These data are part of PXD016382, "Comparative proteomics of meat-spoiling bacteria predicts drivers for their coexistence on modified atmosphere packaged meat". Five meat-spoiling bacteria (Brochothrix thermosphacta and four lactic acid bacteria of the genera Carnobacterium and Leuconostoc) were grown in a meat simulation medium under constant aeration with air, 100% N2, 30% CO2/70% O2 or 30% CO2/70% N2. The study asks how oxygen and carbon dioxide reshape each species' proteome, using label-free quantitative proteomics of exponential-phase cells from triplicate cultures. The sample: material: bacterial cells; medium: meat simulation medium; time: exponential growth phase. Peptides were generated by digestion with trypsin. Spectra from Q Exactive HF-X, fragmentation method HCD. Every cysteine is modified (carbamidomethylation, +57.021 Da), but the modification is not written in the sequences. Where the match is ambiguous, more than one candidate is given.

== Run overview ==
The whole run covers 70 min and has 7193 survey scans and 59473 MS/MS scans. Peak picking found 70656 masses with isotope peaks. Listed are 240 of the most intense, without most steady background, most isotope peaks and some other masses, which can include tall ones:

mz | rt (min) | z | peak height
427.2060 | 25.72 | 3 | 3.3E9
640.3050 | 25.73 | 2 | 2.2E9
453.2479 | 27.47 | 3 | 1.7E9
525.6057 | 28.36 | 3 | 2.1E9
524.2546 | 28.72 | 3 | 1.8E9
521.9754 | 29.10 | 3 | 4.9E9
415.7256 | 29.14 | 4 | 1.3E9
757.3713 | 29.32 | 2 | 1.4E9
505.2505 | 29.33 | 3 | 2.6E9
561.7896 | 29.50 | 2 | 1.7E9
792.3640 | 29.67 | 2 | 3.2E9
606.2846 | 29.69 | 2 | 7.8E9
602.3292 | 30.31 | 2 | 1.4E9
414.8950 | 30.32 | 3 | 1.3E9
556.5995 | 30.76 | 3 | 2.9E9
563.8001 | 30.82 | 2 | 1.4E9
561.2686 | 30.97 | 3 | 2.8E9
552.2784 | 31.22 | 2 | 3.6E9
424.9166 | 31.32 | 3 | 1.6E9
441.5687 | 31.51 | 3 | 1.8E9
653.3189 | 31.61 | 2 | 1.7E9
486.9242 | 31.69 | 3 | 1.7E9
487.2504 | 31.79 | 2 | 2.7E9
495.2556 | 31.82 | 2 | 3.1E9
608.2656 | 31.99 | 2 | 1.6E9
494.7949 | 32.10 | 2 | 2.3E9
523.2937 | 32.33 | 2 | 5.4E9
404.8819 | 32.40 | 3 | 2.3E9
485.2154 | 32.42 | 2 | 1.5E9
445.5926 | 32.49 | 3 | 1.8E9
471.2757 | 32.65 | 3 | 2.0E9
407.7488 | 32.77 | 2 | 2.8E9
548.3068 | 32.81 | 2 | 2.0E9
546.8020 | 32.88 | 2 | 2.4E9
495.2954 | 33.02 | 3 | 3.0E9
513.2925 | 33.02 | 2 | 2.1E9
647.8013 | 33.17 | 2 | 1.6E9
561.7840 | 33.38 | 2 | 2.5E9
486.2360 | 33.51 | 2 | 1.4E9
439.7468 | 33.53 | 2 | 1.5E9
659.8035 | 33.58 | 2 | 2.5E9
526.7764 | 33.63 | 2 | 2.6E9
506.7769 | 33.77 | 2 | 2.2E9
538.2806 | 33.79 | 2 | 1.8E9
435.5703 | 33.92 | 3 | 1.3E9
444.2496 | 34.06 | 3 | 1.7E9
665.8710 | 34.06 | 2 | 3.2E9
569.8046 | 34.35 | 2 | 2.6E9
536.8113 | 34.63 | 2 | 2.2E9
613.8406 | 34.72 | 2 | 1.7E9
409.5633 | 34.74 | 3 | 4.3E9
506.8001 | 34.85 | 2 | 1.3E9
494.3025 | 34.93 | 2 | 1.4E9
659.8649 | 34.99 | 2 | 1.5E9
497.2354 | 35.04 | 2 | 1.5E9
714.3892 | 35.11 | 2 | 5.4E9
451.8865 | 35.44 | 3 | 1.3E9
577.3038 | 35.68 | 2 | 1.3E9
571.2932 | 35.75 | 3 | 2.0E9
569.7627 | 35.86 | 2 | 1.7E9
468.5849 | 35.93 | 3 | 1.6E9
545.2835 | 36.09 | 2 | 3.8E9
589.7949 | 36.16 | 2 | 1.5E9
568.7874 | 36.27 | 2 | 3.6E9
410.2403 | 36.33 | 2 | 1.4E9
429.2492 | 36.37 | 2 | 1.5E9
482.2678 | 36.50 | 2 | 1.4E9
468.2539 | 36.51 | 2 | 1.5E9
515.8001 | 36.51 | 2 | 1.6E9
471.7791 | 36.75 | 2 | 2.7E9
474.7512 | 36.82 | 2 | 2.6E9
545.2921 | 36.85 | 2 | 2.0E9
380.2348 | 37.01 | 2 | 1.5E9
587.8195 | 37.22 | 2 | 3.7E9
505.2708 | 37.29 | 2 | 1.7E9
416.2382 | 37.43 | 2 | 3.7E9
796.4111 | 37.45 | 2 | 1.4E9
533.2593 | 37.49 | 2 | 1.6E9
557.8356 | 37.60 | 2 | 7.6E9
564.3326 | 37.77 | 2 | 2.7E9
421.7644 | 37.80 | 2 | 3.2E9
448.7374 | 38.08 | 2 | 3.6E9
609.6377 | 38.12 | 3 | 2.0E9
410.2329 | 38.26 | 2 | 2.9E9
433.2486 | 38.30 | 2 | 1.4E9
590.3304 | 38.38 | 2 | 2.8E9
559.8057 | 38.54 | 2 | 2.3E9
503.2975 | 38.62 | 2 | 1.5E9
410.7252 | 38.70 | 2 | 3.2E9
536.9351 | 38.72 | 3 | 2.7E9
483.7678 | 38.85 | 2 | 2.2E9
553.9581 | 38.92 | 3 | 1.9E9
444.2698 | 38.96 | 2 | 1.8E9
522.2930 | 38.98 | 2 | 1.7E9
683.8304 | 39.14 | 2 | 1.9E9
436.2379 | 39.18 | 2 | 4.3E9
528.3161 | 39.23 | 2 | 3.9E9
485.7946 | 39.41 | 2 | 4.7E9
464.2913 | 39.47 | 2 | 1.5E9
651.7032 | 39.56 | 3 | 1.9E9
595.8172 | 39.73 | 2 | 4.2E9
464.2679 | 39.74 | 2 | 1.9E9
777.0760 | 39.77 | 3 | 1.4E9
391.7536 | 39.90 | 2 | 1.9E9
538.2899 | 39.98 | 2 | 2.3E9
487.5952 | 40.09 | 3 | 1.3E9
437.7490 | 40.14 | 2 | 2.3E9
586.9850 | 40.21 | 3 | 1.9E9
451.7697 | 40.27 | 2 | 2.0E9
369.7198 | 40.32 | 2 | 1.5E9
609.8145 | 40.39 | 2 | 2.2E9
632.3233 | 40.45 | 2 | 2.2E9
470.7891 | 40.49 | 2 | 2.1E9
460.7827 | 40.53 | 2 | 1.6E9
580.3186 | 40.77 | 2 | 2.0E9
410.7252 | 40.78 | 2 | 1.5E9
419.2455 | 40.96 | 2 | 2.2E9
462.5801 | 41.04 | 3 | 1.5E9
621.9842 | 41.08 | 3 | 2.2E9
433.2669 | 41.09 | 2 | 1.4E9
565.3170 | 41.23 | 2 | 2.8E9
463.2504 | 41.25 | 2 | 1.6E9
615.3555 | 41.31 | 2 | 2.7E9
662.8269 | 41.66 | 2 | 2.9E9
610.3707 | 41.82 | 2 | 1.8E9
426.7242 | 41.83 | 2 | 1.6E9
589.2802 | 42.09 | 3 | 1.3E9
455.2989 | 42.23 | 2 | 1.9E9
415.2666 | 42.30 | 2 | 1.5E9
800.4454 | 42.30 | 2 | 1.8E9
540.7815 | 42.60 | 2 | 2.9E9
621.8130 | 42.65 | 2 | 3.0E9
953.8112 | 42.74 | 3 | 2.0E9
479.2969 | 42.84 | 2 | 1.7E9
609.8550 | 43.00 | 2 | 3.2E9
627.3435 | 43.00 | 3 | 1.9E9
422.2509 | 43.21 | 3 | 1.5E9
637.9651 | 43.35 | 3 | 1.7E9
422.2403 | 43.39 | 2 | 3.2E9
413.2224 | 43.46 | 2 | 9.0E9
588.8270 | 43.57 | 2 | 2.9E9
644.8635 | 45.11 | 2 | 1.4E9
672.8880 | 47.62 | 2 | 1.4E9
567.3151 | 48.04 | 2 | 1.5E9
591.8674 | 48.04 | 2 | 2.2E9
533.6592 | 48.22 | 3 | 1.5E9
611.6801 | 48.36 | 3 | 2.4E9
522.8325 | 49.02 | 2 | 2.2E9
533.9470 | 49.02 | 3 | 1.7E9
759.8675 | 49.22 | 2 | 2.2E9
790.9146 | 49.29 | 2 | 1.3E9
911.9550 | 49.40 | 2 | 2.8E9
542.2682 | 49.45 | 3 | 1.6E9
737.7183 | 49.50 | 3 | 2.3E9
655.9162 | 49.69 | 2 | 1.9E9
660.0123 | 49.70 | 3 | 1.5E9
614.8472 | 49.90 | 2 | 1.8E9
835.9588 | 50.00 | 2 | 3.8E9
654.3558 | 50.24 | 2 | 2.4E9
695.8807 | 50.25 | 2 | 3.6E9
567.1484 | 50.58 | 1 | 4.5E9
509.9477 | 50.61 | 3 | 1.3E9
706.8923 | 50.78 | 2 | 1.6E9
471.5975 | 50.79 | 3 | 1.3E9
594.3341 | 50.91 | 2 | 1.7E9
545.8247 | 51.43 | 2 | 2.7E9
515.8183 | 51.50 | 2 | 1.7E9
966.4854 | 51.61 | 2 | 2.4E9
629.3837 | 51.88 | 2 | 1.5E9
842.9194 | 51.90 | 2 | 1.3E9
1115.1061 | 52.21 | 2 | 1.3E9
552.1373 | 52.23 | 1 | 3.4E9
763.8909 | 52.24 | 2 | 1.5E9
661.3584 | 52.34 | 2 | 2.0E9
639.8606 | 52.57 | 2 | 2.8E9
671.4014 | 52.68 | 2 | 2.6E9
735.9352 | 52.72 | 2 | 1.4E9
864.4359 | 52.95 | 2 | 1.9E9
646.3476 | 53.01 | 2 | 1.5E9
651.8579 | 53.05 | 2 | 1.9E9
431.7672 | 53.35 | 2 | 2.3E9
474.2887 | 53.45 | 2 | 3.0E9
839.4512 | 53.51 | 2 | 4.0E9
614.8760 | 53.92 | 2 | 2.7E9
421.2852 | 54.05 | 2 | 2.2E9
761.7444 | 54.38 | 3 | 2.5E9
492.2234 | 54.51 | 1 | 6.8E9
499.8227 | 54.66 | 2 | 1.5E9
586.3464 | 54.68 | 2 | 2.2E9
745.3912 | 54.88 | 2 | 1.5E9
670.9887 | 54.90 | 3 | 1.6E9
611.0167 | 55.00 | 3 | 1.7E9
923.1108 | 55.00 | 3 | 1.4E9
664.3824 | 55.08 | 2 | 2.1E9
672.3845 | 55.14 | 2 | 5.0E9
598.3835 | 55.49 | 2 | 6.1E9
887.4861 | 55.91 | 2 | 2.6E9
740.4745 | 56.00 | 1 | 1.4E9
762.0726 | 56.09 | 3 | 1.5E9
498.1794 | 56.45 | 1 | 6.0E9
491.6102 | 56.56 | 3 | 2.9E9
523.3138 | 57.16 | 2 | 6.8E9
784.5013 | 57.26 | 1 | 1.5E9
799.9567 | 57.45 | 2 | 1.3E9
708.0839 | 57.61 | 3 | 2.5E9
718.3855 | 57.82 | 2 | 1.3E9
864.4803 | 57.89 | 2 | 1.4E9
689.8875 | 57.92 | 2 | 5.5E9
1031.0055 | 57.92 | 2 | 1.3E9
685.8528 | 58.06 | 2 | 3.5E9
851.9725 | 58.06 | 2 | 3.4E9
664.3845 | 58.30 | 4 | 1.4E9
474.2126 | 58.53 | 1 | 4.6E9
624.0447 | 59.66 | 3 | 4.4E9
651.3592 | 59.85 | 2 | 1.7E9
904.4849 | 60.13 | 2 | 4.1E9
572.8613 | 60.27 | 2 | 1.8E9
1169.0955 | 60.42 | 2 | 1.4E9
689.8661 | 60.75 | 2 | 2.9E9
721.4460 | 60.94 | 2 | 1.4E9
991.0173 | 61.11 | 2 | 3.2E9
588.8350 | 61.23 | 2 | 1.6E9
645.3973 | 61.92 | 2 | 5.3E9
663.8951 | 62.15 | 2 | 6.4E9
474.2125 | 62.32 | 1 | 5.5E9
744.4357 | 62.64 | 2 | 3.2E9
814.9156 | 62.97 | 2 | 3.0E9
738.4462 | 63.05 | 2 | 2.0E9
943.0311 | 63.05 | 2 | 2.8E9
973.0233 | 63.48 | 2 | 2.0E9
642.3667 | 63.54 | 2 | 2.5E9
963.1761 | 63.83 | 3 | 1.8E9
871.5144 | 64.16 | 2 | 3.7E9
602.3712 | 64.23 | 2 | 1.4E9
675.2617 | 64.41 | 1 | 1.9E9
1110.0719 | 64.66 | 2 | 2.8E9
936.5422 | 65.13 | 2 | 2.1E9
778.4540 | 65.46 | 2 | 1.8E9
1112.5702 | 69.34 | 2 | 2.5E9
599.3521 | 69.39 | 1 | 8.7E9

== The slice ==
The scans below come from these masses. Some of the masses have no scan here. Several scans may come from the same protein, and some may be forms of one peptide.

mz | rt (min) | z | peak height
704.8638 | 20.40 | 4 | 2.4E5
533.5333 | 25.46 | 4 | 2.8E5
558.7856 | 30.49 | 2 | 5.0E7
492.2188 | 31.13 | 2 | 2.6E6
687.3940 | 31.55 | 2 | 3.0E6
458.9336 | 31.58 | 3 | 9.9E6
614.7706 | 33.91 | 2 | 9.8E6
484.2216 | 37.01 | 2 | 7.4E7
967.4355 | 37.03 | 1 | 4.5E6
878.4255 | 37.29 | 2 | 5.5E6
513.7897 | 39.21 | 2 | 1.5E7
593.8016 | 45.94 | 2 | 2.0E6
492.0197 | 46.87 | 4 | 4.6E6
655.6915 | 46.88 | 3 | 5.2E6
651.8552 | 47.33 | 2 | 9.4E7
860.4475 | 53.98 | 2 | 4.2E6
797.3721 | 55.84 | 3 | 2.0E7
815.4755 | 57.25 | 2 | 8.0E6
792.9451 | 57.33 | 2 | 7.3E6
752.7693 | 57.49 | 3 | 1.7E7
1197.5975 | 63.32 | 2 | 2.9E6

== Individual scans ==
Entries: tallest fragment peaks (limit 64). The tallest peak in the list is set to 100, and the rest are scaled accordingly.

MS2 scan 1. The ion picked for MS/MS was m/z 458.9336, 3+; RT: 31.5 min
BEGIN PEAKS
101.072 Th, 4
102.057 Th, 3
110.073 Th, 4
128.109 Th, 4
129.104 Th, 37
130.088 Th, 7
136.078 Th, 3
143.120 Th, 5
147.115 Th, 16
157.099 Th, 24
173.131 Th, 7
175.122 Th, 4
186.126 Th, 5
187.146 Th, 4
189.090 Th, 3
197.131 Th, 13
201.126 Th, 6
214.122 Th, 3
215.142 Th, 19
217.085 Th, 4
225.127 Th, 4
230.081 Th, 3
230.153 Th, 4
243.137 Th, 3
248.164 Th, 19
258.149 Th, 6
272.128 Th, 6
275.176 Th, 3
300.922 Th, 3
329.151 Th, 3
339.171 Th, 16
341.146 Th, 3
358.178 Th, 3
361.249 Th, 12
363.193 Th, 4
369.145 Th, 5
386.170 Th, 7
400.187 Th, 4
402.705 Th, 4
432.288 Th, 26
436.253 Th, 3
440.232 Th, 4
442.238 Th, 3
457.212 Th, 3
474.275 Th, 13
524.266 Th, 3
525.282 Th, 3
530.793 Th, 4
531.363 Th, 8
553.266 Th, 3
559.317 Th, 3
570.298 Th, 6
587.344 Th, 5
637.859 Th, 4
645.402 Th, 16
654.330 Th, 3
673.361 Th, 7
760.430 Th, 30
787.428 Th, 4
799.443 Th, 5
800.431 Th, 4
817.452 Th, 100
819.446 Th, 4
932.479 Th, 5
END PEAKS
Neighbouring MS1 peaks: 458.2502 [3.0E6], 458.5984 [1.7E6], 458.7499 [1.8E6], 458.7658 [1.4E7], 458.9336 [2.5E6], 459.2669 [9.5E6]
Fragment ions:
y1-H2O: 129.104
y1: 147.115
y4: 474.275
y1-NH3: 130.088
a2: 173.131
b2: 201.126
y2-NH3: 258.149
y8: 932.479
b7: 787.428
y9++: 530.793
y11++: 637.859
Q immonium: 101.072
E immonium: 102.057
y2: 275.176
Possible peptides: {"VTLKEDTIAQQK picked at isotope +1": "99%"}
From: Regulator (CKN69_11175, A0A2R8A1G9)

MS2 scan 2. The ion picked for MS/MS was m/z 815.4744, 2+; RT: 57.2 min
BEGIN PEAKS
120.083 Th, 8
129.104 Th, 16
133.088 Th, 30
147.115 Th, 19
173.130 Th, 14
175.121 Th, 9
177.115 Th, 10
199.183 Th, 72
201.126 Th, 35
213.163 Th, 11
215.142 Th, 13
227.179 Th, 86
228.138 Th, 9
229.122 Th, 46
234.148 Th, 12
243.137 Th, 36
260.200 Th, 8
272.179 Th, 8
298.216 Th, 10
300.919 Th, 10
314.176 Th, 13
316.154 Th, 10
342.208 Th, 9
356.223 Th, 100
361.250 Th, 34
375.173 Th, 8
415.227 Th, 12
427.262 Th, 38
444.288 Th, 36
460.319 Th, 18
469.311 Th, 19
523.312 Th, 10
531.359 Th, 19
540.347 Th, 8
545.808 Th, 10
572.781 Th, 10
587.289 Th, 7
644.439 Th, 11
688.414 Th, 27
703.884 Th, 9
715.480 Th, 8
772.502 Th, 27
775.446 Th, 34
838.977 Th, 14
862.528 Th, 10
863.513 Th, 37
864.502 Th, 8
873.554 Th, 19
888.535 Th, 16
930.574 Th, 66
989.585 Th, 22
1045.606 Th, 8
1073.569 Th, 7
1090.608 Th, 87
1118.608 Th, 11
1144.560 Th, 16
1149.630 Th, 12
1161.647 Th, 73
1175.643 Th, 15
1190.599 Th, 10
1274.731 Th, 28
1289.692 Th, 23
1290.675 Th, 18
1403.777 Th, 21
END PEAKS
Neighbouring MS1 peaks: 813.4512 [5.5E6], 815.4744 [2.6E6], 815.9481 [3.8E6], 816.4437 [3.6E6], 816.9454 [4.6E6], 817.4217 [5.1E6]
Fragment ions:
b3: 356.223
y11: 1090.608
b2: 227.179
y12: 1161.647
a2: 199.183
y10: 930.574
int LELA: 427.262
int LE: 243.137
int VT: 201.126
y3: 361.250
y13: 1274.731
y8: 772.502
y14: 1403.777
b4: 469.311
y1: 147.115
y9: 873.554
y5: 531.359
y4: 460.319
y1-H2O: 129.104
int VT-CO: 173.130
int TL: 215.142
int ELA: 314.176
y6: 644.439
y11++: 545.808
y7: 715.480
b5: 540.347
y2: 260.200
Possible peptides: {"ILELACGTGALAVTLK": "95%"}
From: Class I SAM-dependent methyltransferase (MX635_06515, A0AAW8RCW8)
Looks chimeric with: DLINGETISPFPISK/2 at m/z 815.95, with b2 229.122, y2 234.148, b3 342.208, y4 444.288, y6 688.414, y7 775.446, y8 888.535, y9 989.585, y11 1175.643, y12 1289.692

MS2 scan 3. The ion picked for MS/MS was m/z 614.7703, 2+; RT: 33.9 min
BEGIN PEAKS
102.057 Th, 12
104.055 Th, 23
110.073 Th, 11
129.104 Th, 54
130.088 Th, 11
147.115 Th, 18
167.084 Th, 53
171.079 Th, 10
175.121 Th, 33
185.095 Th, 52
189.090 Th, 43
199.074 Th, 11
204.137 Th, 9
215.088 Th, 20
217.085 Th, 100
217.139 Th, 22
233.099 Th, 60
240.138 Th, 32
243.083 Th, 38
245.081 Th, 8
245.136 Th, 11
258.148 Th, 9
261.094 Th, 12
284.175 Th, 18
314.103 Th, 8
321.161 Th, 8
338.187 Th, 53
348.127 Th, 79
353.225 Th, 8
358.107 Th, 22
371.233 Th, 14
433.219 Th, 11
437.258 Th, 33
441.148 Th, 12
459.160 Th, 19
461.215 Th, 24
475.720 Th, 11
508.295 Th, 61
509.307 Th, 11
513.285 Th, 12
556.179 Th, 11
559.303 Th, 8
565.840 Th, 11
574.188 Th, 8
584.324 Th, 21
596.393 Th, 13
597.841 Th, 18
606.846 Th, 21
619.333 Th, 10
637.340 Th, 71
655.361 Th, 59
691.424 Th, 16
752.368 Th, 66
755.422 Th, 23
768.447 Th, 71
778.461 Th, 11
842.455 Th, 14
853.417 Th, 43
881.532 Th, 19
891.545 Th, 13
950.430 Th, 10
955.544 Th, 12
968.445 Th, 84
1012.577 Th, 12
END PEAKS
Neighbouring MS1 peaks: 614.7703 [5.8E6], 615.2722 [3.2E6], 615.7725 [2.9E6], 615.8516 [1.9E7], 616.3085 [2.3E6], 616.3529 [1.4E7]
Fragment ions:
y8: 968.445
a3: 348.127
y5: 637.340
y6: 752.368
y4: 508.295
a2: 233.099
y2: 338.187
y7: 853.417
b2-H2O: 243.083
y3: 437.258
y1: 175.121
M immonium: 104.055
b4-H2O: 459.160
a1: 102.057
b2: 261.094
y8-H2O++: 475.720
y8-H2O: 950.430
y5-H2O: 619.333
b5-H2O: 574.188
y2-NH3: 321.161
int DE: 245.081
Possible peptides: {"EMDTDEAVYR": "99%"}
From: Regulator (CKN69_11175, A0A2R8A1G9)
Looks chimeric with: SEMIIAATQHK/2 at m/z 614.83, with y1 147.115, b2 217.085, y2 284.175, b4 461.215, y4 513.285, y5 584.324, y6 655.361, y7 768.447, y8 881.532, y9 1012.577

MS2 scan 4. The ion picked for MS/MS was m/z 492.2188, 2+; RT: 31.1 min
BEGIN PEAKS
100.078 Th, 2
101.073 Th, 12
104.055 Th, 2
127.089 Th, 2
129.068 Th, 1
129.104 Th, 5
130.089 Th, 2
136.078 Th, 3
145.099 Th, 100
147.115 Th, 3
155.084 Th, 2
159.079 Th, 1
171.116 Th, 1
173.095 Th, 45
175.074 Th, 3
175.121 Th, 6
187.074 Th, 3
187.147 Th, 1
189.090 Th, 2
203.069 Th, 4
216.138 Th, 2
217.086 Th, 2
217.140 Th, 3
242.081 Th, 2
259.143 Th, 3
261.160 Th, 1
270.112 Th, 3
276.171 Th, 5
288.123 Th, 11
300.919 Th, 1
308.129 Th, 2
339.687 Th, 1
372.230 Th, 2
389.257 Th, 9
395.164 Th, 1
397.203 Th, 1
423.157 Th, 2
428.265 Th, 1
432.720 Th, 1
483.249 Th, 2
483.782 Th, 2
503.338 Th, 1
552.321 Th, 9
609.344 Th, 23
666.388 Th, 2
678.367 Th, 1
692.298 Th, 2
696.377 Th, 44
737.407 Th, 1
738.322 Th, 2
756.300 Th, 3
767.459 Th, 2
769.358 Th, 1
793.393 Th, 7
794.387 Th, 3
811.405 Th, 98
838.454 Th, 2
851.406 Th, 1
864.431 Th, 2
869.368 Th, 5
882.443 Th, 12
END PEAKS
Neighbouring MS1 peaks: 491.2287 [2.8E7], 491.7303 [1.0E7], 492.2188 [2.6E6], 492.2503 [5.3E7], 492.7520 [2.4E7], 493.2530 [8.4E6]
Fragment ions:
y7: 869.368
y6: 756.300
y1: 147.115
y1-NH3: 130.089
M immonium: 104.055
Possible peptides: {"GGLSDEM(ox)MK": "55%", "GGLSDEMM(ox)K": "35%"}
From: Ribosome assembly RNA-binding protein YhbY (yhbY, A0A2R8A1C4)

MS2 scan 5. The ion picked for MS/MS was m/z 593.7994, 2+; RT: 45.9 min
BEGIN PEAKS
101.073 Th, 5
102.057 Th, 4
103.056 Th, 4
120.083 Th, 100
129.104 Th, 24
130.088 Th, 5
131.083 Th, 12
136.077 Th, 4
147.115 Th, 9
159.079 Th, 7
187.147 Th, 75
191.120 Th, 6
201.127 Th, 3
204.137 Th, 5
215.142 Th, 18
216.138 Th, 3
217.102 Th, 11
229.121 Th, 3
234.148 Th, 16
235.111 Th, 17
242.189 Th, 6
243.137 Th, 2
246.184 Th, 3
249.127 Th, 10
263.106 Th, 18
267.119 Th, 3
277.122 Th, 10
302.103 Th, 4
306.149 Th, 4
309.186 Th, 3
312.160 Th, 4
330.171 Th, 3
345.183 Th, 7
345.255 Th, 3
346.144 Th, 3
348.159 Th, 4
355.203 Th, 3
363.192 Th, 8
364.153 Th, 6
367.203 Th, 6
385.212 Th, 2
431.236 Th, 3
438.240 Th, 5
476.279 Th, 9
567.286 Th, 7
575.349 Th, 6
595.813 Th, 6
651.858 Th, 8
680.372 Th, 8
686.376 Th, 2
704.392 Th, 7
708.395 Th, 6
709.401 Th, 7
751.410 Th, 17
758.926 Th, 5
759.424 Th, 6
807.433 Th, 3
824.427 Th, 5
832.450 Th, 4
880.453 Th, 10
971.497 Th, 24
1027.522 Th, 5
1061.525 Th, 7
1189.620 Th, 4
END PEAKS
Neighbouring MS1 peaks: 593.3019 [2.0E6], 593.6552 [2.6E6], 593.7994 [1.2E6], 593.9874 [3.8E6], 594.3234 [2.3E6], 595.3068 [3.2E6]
Fragment ions:
F immonium: 120.083
y1-H2O: 129.104
y7: 751.410
a2: 131.083
y8: 880.453
y1: 147.115
y6: 680.372
y5: 567.286
b2: 159.079
int EAY: 364.153
y3: 367.203
y9: 1027.522
y2: 204.137
y1-NH3: 130.088
y4: 438.240
int AFE: 348.159
b3: 306.149
E immonium: 102.057
Y immonium: 136.077
int EAY-H2O: 346.144
int AIEA: 385.212
Possible peptides: {"SAFEAIEAYGK picked at isotope +1": "99%"}
From: Regulator (CKN69_11175, A0A2R8A1G9)

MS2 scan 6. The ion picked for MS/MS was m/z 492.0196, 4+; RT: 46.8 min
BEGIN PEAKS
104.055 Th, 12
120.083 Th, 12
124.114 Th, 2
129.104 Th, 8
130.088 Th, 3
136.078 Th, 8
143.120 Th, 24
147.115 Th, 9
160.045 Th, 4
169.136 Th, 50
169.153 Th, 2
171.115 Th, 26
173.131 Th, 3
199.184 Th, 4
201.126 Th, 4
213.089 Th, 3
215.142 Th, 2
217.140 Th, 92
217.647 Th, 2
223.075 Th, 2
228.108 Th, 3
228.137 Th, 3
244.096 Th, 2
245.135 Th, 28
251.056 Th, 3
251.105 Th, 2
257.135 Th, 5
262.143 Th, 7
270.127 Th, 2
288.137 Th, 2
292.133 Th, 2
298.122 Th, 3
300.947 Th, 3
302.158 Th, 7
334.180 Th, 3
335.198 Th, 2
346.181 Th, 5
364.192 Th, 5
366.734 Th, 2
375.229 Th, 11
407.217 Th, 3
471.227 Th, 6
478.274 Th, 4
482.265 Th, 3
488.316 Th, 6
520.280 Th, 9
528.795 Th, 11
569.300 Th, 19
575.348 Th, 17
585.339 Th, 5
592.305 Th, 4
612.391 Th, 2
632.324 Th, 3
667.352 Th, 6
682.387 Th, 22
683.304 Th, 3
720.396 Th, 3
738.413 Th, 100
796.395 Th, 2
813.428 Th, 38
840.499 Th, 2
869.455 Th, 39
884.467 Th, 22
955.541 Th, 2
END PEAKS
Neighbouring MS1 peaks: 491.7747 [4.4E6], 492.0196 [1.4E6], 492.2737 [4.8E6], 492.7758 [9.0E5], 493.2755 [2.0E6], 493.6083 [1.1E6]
Fragment ions:
y9++: 528.795
y1: 147.115
y9-NH3++: 520.280
y1-H2O: 129.104
b4: 471.227
y10++: 585.339
y8++: 478.274
b2: 228.137
y1-NH3: 130.088
b6: 683.304
y8: 955.541
y5: 612.391
b7: 796.395
y7: 840.499
Possible peptides: {"INENPDLLTDDLSHLKK": "90%"}
From: SHOCT domain-containing protein (CKN69_05790, A0A7Z8G5A0)
Looks chimeric with: VAMLSFSTK/2 at m/z 492.27, with b2 171.115, b3 302.158, y3 335.198, y4 482.265, y5 569.300, y6 682.387, y7 813.428, y8 884.467

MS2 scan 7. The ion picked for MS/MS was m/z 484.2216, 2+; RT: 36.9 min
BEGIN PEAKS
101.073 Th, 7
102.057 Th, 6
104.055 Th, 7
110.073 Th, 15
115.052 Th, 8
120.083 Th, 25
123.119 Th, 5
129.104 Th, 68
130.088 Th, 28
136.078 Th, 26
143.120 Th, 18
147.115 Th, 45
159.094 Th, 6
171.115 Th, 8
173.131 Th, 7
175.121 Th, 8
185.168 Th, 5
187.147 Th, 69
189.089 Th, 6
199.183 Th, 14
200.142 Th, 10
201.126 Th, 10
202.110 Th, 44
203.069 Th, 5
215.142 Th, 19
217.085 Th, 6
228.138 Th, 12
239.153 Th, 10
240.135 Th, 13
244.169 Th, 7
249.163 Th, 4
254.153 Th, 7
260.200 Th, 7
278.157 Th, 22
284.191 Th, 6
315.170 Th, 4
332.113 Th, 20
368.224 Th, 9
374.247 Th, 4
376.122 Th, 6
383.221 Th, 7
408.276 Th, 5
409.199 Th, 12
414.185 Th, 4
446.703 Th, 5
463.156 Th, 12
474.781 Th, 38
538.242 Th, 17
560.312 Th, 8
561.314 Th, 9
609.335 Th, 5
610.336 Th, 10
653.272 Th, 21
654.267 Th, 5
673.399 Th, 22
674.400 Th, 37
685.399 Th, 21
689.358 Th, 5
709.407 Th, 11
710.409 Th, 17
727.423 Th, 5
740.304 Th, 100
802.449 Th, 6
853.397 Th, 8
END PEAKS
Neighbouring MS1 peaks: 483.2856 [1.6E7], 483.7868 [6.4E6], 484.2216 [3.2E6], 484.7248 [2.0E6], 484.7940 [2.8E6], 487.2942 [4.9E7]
Fragment ions:
y6: 740.304
y1-H2O: 129.104
y1: 147.115
y1-NH3: 130.088
y2: 278.157
y5: 653.272
int SDE: 332.113
y4: 538.242
b3: 228.138
y3: 409.199
int SDEM: 463.156
a3: 200.142
b2: 115.052
y7: 853.397
M immonium: 104.055
E immonium: 102.057
int DEM: 376.122
y8-H2O++: 446.703
b4: 315.170
Possible peptides: {"GGLSDEMMK": "99%"}
From: Ribosome assembly RNA-binding protein YhbY (yhbY, A0A2R8A1C4)

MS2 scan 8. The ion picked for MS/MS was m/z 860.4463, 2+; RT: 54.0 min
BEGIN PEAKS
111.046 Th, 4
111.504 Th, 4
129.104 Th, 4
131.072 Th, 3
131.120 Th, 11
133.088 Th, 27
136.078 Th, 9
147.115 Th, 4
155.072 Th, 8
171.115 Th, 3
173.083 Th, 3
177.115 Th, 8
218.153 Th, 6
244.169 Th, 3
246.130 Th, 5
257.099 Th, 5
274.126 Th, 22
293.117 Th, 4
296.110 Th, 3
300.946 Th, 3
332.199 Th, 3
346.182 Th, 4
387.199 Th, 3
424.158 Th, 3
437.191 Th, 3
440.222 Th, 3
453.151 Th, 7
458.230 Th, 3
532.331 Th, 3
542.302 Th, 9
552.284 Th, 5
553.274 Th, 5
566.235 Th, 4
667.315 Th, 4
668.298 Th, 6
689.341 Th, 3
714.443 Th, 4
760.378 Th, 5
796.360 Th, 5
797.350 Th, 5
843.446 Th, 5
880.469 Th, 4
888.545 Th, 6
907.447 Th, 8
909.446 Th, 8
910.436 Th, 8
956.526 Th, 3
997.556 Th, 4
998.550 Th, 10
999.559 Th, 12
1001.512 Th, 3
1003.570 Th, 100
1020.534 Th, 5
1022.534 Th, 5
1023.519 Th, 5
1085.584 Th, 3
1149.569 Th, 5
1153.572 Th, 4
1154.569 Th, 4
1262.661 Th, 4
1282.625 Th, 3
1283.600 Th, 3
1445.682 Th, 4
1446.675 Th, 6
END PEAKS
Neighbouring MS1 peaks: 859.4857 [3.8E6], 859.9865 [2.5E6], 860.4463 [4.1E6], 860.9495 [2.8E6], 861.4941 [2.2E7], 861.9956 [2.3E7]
Fragment ions:
y5: 542.302
y8: 907.447
y9: 1020.534
y10: 1149.569
y8-CH4SO: 843.446
y7: 760.378
y1-H2O: 129.104
y1: 147.115
y11: 1262.661
b2: 171.115
y6: 689.341
y2: 244.169
y10-CH4SO: 1085.584
b5: 458.230
b5-H2O: 440.222
Possible peptides: {"LGASELEIFAM(ox)PNSPK": "90%"}
From: VOC family protein (CKN69_05610, A0A2R8A2C2)

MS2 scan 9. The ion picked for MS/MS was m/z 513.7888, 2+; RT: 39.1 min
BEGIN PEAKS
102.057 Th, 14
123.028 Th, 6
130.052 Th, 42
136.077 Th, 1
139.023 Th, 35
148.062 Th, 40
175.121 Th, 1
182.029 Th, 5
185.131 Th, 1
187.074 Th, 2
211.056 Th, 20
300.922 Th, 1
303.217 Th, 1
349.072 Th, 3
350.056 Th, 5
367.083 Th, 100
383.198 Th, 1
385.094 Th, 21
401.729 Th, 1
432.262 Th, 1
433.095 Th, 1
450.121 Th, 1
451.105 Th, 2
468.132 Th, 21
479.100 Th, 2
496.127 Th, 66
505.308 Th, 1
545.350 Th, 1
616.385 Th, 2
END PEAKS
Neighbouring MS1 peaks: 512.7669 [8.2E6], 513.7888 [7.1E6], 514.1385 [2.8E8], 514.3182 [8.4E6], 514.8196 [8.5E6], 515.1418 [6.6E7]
Fragment ions:
E immonium: 102.057
y5: 616.385
y4: 545.350
y2: 303.217
y3: 432.262
y7++: 401.729
y1: 175.121
Possible peptides: {"(pyro)-QIGEALEKR": "90%"}
From: Ribosome assembly RNA-binding protein YhbY (yhbY, A0A2R8A1C4)

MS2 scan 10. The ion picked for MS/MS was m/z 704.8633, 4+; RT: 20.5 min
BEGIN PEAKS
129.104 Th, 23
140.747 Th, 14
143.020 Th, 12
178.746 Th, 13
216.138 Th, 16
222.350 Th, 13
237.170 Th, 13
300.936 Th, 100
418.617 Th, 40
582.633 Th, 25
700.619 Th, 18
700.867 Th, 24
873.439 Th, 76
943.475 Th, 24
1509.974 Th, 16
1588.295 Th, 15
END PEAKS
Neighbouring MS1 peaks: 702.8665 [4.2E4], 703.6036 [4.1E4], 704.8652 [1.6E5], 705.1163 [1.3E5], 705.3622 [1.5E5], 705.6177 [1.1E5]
Fragment ions: no assignments
Possible peptides: unknown

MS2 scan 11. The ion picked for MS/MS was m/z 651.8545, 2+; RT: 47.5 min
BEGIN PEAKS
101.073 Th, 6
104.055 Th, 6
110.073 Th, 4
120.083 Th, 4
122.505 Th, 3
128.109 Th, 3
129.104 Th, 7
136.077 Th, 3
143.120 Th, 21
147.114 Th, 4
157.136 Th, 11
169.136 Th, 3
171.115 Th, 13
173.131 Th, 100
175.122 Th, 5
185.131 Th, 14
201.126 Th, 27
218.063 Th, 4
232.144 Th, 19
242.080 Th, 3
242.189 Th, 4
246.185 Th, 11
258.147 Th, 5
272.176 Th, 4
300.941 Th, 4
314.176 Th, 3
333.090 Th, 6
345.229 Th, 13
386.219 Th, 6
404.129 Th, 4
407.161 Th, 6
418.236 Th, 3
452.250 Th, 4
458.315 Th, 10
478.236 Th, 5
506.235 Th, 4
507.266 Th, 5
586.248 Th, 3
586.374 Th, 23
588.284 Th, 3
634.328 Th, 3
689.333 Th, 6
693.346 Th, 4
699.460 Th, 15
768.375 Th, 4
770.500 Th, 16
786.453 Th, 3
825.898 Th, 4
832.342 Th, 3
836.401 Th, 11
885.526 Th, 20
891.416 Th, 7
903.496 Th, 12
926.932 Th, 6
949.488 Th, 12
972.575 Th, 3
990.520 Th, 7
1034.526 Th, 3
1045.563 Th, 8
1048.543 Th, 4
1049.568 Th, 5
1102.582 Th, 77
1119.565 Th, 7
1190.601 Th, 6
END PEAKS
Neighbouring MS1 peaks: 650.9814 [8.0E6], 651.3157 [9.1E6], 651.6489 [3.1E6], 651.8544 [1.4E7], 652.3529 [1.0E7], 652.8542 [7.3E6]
Fragment ions:
a2: 173.131
y10: 1102.582
b2: 201.126
y5: 586.374
int IG-CO: 143.120
y8: 885.526
y2: 232.144
y7: 770.500
y6: 699.460
y3: 345.229
int IG: 171.115
y4: 458.315
y9: 1045.563
int GCD: 333.090
Q immonium: 101.073
y1: 175.122
b3: 258.147
int GCDA: 404.129
int GC: 218.063
Possible peptides: {"TVGCDAIQIIGR": "99%"}
From: Ribosome assembly RNA-binding protein YhbY (yhbY, A0A2R8A1C4)
Looks chimeric with: IAESPLWMQTK/2 at m/z 652.35, with y1 147.114, b2 185.131, b3 314.176, y4 507.266, y5 693.346, y8 990.520, y9 1119.565, y10 1190.601

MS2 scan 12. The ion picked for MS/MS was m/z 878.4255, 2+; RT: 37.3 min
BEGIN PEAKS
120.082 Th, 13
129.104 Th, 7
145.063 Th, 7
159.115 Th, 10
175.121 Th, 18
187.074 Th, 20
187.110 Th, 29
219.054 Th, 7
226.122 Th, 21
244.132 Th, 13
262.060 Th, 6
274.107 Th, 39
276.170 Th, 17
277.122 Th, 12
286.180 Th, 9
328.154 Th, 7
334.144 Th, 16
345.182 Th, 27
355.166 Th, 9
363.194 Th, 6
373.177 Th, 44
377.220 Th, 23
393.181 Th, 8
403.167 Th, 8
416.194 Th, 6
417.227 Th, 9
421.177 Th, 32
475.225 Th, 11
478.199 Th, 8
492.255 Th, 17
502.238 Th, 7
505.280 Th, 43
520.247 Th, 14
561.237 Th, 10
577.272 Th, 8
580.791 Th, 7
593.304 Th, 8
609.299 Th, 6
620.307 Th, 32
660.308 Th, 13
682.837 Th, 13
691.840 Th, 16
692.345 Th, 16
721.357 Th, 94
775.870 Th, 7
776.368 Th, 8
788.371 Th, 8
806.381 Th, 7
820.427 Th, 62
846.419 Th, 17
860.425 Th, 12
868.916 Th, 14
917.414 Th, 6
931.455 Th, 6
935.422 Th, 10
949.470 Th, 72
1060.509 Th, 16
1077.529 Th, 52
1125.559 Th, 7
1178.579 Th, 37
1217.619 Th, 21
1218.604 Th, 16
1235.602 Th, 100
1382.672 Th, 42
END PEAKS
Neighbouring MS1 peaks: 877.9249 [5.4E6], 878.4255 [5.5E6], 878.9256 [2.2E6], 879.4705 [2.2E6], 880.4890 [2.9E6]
Fragment ions:
y11: 1235.602
y6: 721.357
y8: 949.470
y7: 820.427
y9: 1077.529
b4: 373.177
y4: 505.280
y12: 1382.672
int SGE: 274.107
y10: 1178.579
y5: 620.307
int SGEF: 421.177
b2: 187.110
a4: 345.182
y3: 377.220
b3-H2O: 226.122
int GE: 187.074
y1: 175.121
a5: 492.255
y2: 276.170
y12++ isotope: 692.345
y9-NH3: 1060.509
y12++: 691.840
int GEF: 334.144
b5: 520.247
precursor-H2O++: 868.916
b7-H2O: 660.308
F immonium: 120.082
b3: 244.132
y12-H2O++: 682.837
int EF: 277.122
b9: 935.422
a2: 159.115
b4-H2O: 355.166
b8-H2O: 788.371
b6: 577.272
y14-H2O++ isotope: 776.368
int SG: 145.063
y14-H2O++: 775.870
b5-H2O: 502.238
b8: 806.381
y10-H2O++: 580.791
y8-H2O: 931.455
b9-H2O: 917.414
y11-H2O++: 609.299
Possible peptides: {"VSGEFGTQEVTDQTTR picked at isotope +1": "99%"}
From: Class I SAM-dependent methyltransferase (MX635_06515, A0AAW8RCW8)

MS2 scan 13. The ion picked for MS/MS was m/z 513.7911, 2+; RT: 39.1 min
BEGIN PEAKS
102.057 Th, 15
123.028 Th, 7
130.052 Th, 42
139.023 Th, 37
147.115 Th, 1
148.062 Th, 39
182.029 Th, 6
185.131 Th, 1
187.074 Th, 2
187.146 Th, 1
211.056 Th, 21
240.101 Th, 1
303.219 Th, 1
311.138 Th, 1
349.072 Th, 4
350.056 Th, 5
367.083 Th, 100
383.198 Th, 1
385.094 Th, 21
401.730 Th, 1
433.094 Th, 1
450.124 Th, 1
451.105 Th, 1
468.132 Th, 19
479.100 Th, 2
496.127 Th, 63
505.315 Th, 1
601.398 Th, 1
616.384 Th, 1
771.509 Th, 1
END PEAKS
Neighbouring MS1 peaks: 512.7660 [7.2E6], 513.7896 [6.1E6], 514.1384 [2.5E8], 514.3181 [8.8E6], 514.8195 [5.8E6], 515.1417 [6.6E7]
The same precursor as scan 9 and at about the same time. Shared peaks include scan 9's y2, y5 and y7++.
Fragment ions:
y7++: 401.730
y5: 616.384
y2: 303.219
Possible peptides: {"(pyro)-QIGEALEKR": "90%"}
From: Ribosome assembly RNA-binding protein YhbY (yhbY, A0A2R8A1C4)

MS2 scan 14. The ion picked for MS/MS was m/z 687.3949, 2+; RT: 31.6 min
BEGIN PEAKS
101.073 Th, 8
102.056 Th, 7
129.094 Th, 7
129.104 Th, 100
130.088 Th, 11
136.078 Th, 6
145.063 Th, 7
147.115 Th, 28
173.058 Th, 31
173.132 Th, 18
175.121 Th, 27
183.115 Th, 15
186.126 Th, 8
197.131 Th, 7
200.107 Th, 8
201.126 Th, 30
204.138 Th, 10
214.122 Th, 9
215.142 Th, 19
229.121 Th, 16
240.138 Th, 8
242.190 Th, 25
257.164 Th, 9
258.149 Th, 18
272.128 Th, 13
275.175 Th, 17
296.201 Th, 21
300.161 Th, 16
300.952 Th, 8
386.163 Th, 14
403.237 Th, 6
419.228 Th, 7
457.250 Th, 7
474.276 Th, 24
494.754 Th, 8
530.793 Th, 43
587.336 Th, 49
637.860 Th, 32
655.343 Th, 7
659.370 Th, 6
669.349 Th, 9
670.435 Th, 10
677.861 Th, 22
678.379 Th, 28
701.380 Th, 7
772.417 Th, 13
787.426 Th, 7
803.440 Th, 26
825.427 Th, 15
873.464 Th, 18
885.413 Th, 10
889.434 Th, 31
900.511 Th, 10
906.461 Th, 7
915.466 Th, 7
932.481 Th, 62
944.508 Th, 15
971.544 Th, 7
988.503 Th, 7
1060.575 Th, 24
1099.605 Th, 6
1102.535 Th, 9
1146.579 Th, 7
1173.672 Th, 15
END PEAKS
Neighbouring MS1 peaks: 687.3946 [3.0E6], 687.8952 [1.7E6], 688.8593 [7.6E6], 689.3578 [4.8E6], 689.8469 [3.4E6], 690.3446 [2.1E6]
Fragment ions:
y1-H2O: 129.104
y8: 932.481
y10++: 587.336
y9++: 530.793
y11++: 637.860
b2: 201.126
y1: 147.115
y7: 803.440
int LK: 242.190
y4: 474.276
y9: 1060.575
b3-H2O: 296.201
int TL: 215.142
a2: 173.132
y2-NH3: 258.149
y2: 275.175
b2-H2O: 183.115
y10: 1173.672
y1-NH3: 130.088
b8: 900.511
y2-H2O: 257.164
b6-NH3: 669.349
Q immonium: 101.073
int AQ: 200.107
E immonium: 102.056
y4-NH3: 457.250
b7: 787.426
b9: 971.544
int TL-H2O: 197.131
y8-NH3: 915.466
y3: 403.237
b10: 1099.605
Possible peptides: {"VTLKEDTIAQQK": "99%"}
From: Regulator (CKN69_11175, A0A2R8A1G9)
Looks chimeric with: VEAMATANANQVR/2 at m/z 687.85, with y1 175.121, b2 229.121, b3 300.161, y6 701.380, y7 772.417, y8 873.464, y9 944.508, y11 1146.579

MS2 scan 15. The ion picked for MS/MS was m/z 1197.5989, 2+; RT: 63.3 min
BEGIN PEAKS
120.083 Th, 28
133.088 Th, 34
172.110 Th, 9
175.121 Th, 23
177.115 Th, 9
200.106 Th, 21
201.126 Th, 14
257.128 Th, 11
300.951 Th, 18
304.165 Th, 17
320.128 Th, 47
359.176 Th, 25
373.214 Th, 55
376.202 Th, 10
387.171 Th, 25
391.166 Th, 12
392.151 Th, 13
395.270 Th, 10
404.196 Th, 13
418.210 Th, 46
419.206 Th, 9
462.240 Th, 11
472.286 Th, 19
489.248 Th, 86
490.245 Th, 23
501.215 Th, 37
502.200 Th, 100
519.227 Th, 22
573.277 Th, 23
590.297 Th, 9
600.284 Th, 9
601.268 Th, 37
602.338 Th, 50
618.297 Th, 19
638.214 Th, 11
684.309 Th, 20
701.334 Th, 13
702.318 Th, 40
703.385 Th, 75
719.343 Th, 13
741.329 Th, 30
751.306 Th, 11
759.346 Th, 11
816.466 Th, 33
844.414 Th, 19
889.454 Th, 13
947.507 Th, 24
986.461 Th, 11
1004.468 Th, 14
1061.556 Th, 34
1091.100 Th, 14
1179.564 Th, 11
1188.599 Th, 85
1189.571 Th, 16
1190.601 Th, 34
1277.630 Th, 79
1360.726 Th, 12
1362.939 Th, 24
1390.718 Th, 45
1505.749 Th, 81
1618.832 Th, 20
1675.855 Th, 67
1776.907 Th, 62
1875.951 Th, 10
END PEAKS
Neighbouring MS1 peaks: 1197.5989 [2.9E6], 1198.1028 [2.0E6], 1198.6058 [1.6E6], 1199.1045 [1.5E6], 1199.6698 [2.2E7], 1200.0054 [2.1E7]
Fragment ions:
b5-NH3: 502.200
y4: 489.248
precursor-H2O++: 1188.599
y13: 1505.749
y11: 1277.630
y6: 703.385
y15: 1675.855
y16: 1776.907
y5: 602.338
int GFD: 320.128
y3: 418.210
y12: 1390.718
b7-NH3: 702.318
b5-H2O: 501.215
b6-NH3: 601.268
y10: 1190.601
y9: 1061.556
y7: 816.466
F immonium: 120.083
b4-NH3: 387.171
y8: 947.507
y1: 175.121
b5: 519.227
b2: 200.106
y14: 1618.832
b6: 618.297
y2: 304.165
int VT: 201.126
b4: 404.196
b9: 889.454
b7-H2O: 701.334
b7: 719.343
int AGFD: 391.166
b8-NH3: 759.346
b3: 257.128
a4: 376.202
a2: 172.110
b6-H2O: 600.284
a6: 590.297
Possible peptides: {"QAGFDVTGLDLSENMLTLANER": "99%"}
From: Class I SAM-dependent methyltransferase (MX635_06515, A0AAW8RCW8)

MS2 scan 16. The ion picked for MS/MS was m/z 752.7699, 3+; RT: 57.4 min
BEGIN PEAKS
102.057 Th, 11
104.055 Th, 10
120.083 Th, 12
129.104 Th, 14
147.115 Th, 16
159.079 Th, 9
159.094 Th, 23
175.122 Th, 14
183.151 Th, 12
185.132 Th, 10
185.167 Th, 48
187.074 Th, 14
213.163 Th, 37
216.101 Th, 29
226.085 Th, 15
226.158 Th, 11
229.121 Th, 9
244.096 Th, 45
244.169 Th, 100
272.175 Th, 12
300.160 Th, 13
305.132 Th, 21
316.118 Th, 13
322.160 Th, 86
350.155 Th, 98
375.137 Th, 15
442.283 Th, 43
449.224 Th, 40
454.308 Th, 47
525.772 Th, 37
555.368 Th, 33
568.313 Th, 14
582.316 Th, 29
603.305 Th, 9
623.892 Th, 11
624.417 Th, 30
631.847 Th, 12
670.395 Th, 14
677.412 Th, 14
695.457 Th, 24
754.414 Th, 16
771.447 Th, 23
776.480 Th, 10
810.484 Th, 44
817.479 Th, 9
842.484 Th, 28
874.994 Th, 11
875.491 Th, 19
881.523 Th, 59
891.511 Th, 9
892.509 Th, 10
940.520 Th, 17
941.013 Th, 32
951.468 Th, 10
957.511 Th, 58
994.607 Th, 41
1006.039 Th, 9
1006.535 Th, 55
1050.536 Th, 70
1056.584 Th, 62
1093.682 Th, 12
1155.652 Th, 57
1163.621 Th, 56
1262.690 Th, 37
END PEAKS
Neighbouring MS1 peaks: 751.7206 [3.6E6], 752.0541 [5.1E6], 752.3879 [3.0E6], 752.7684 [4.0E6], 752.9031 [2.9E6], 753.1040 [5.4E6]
Fragment ions:
y2: 244.169
b10: 1050.536
y9: 881.523
b11: 1163.621
a2: 185.167
y4: 454.308
int DAG: 244.096
y8: 810.484
y10: 994.607
b2: 213.163
b10++: 525.772
b12: 1262.690
y6: 624.417
b11++: 582.316
y7: 695.457
y1: 147.115
y1-H2O: 129.104
int LAD: 300.160
y11: 1093.682
b12++: 631.847
y2-H2O: 226.158
Possible peptides: {"VLADLGHTDQIVIADAGLPIPK": "99%"}
From: D-ribose pyranase (rbsD, A0A2R8A0S3)
Looks chimeric with: WYVVDATDIPLGR/2 at m/z 752.90, with y1 175.122, b2 350.155, y4 442.283, b3 449.224, y5 555.368, y6 670.395, y7 771.447, y8 842.484, y9 957.511, y10 1056.584, y11 1155.652

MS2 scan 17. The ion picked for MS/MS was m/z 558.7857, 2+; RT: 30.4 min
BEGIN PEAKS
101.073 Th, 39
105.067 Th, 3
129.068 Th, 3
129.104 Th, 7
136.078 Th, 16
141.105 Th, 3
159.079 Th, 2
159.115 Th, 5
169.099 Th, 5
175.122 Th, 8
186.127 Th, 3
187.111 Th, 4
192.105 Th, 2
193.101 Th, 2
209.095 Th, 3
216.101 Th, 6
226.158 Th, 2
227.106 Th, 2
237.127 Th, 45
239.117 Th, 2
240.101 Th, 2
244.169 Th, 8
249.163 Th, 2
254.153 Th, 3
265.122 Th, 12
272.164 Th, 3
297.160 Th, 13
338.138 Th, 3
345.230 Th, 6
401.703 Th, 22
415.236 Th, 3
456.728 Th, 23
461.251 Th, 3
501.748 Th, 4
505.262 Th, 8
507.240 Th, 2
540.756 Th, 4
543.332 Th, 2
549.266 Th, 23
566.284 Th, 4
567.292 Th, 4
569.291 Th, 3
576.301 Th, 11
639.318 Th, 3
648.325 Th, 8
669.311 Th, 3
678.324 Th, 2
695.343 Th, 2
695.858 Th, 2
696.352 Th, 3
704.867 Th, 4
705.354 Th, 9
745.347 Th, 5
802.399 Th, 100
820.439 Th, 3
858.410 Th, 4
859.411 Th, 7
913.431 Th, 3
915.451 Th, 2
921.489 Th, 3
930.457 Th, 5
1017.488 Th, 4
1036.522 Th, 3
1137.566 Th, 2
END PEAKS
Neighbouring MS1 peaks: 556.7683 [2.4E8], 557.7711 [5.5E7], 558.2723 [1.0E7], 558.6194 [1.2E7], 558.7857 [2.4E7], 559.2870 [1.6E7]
Fragment ions:
y7: 802.399
Q immonium: 101.073
y8-H2O++: 456.728
y7++: 401.703
b3-H2O: 297.160
y5: 576.301
y1: 175.122
y4: 505.262
int SQ: 216.101
y3: 345.230
a2: 159.115
b2-H2O: 169.099
y8: 930.457
b2: 187.111
y9: 1017.488
y8-NH3: 913.431
int PE-H2O: 209.095
int PE: 227.106
Possible peptides: {"VSQPEACGLR": "99%"}
From: VOC family protein (CKN69_05610, A0A2R8A2C2)

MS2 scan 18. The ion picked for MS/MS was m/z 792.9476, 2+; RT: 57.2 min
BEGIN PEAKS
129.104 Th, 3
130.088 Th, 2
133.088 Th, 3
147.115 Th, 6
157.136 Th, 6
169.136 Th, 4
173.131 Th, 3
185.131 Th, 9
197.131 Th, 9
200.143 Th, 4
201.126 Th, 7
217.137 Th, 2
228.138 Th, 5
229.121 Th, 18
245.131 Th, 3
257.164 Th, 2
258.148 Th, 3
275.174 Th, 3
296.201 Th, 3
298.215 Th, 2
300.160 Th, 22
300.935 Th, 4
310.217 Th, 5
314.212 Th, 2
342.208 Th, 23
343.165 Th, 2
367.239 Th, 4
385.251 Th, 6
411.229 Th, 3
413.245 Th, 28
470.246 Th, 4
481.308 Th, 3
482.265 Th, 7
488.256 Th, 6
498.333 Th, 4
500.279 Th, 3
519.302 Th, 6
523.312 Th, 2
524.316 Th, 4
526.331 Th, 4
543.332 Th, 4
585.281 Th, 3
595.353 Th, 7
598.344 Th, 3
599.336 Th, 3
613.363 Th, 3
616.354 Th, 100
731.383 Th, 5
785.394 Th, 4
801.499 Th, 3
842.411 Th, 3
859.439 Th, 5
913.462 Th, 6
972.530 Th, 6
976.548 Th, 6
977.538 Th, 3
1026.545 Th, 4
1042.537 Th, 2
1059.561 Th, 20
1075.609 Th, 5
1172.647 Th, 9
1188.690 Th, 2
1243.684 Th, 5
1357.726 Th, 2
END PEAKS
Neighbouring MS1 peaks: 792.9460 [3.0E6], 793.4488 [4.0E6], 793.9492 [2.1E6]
Fragment ions:
y5: 616.354
b4: 413.245
b3: 342.208
int DLA: 300.160
y9: 1059.561
b2: 229.121
y10: 1172.647
int LA: 185.131
b6-H2O: 595.353
a2: 201.126
a4: 385.251
y8: 972.530
int LA-CO: 157.136
y4: 519.302
y1: 147.115
y6: 731.383
y11: 1243.684
y7: 859.439
b5: 526.331
a5: 498.333
int PPFQ: 470.246
y2: 275.174
y1-H2O: 129.104
y7-NH3: 842.411
y2-NH3: 258.148
b6: 613.363
int PF: 245.131
y1-NH3: 130.088
y2-H2O: 257.164
int LAL: 298.215
int PF-CO: 217.137
a3: 314.212
y9-NH3: 1042.537
Possible peptides: {"IDLALSLQDPPFQK": "99%"}
From: D-ribose pyranase (rbsD, A0A2R8A0S3)

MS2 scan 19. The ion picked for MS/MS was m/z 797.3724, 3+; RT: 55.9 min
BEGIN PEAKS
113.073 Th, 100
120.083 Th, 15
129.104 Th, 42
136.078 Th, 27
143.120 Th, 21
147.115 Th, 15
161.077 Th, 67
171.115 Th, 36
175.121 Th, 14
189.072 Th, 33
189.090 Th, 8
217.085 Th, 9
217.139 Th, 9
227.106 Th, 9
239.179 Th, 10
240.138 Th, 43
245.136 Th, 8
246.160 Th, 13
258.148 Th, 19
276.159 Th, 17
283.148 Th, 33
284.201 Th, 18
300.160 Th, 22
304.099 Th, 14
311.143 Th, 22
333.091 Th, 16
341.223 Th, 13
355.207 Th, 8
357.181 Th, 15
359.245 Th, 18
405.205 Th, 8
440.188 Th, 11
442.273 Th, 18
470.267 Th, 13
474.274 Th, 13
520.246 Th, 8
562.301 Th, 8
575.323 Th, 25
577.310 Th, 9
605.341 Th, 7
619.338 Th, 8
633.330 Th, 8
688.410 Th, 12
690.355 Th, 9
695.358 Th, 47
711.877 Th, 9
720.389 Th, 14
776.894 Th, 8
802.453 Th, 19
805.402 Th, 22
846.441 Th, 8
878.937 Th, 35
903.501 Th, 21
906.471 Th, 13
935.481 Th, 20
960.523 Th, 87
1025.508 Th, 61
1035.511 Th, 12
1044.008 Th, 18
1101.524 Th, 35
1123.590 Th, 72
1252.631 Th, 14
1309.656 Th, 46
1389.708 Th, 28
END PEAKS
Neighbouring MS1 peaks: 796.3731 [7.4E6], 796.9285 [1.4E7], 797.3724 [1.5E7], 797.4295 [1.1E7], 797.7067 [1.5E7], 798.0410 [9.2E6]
Fragment ions:
a2: 161.077
y11++: 695.358
y1-H2O: 129.104
y18++: 1101.524
y14++: 878.937
b2: 189.072
y11: 1389.708
Y immonium: 136.078
y13++: 805.402
y15++: 935.481
y2-H2O: 258.148
y17++: 1044.008
y2: 276.159
int DGC: 333.091
F immonium: 120.083
y1: 147.115
b3: 304.099
y6: 720.389
y7: 906.471
y8: 1035.511
y5: 619.338
y12++: 776.894
y3: 405.205
Possible peptides: {"GMDGCLFGYPEKEWTTLEEK": "99%"}
From: Transcriptional regulator MraZ (mraZ, A0AAW8RAE2)

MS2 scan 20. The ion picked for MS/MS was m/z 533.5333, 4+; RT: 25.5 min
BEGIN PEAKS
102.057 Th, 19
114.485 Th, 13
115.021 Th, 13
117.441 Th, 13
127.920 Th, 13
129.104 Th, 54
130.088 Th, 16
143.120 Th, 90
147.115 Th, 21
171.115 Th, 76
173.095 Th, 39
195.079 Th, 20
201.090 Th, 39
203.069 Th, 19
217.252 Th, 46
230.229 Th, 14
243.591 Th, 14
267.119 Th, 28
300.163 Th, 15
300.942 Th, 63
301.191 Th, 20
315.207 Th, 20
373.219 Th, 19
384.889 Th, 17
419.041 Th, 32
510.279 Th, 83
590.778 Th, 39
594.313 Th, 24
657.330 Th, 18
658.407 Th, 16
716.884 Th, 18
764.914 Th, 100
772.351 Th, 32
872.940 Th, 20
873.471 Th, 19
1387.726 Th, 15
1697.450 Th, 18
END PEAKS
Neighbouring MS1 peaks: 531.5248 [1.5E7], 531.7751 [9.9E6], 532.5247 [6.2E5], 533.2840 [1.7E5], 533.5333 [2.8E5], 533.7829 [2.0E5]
Fragment ions: no assignments
Possible peptides: unidentified

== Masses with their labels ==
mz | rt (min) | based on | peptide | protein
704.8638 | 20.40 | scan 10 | no label | -
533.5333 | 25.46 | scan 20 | no label | -
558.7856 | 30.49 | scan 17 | VSQPEACGLR | VOC family protein (A0A2R8A2C2)
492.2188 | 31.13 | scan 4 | GGLSDEM(ox)MK (site uncertain) | yhbY
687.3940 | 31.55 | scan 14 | VTLKEDTIAQQK | Regulator (A0A2R8A1G9)
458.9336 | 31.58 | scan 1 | VTLKEDTIAQQK picked at isotope +1 | Regulator (A0A2R8A1G9)
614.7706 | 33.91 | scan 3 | EMDTDEAVYR | Regulator (A0A2R8A1G9)
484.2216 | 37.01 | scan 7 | GGLSDEMMK | yhbY
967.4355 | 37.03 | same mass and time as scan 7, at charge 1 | GGLSDEMMK | yhbY
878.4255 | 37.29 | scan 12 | VSGEFGTQEVTDQTTR picked at isotope +1 | Class I SAM-dependent methyltransferase (A0AAW8RCW8)
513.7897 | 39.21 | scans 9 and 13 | (pyro)-QIGEALEKR | yhbY
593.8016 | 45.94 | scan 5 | SAFEAIEAYGK picked at isotope +1 | Regulator (A0A2R8A1G9)
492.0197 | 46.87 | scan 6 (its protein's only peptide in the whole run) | INENPDLLTDDLSHLKK | SHOCT domain-containing protein (A0A7Z8G5A0) (rests on one peptide)
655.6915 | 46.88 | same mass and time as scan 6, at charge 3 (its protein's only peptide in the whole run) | INENPDLLTDDLSHLKK | SHOCT domain-containing protein (A0A7Z8G5A0) (rests on one peptide)
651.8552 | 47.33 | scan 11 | TVGCDAIQIIGR | yhbY
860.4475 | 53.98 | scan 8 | LGASELEIFAM(ox)PNSPK | VOC family protein (A0A2R8A2C2)
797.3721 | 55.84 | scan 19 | GMDGCLFGYPEKEWTTLEEK | mraZ
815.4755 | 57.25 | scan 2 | ILELACGTGALAVTLK | Class I SAM-dependent methyltransferase (A0AAW8RCW8)
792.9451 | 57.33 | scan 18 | IDLALSLQDPPFQK | rbsD
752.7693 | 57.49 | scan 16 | VLADLGHTDQIVIADAGLPIPK | rbsD
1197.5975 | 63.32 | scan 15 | QAGFDVTGLDLSENMLTLANER | Class I SAM-dependent methyltransferase (A0AAW8RCW8)

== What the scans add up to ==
- Scans 1, 3, 5 and 14: 3 peptides of Regulator (CKN69_11175, A0A2R8A1G9). These scans cover residues 35-46, 55-65 and 83-92 of its 144 residues.
- Scans 2, 12 and 15: 3 peptides of Class I SAM-dependent methyltransferase (MX635_06515, A0AAW8RCW8). These scans cover residues 37-74 and 222-237 of its 245 residues.
- Scans 4, 7, 9, 11 and 13: 3 peptides of Ribosome assembly RNA-binding protein YhbY (yhbY, A0A2R8A1C4). These scans cover residues 27-44 and 69-80 of its 106 residues.
- Scans 8 and 17: 2 peptides of VOC family protein (CKN69_05610, A0A2R8A2C2). These scans cover residues 49-64 and 66-75 of its 126 residues.
- Scans 16 and 18: 2 peptides of D-ribose pyranase (rbsD, A0A2R8A0S3). These scans cover residues 14-35 and 40-53 of its 131 residues.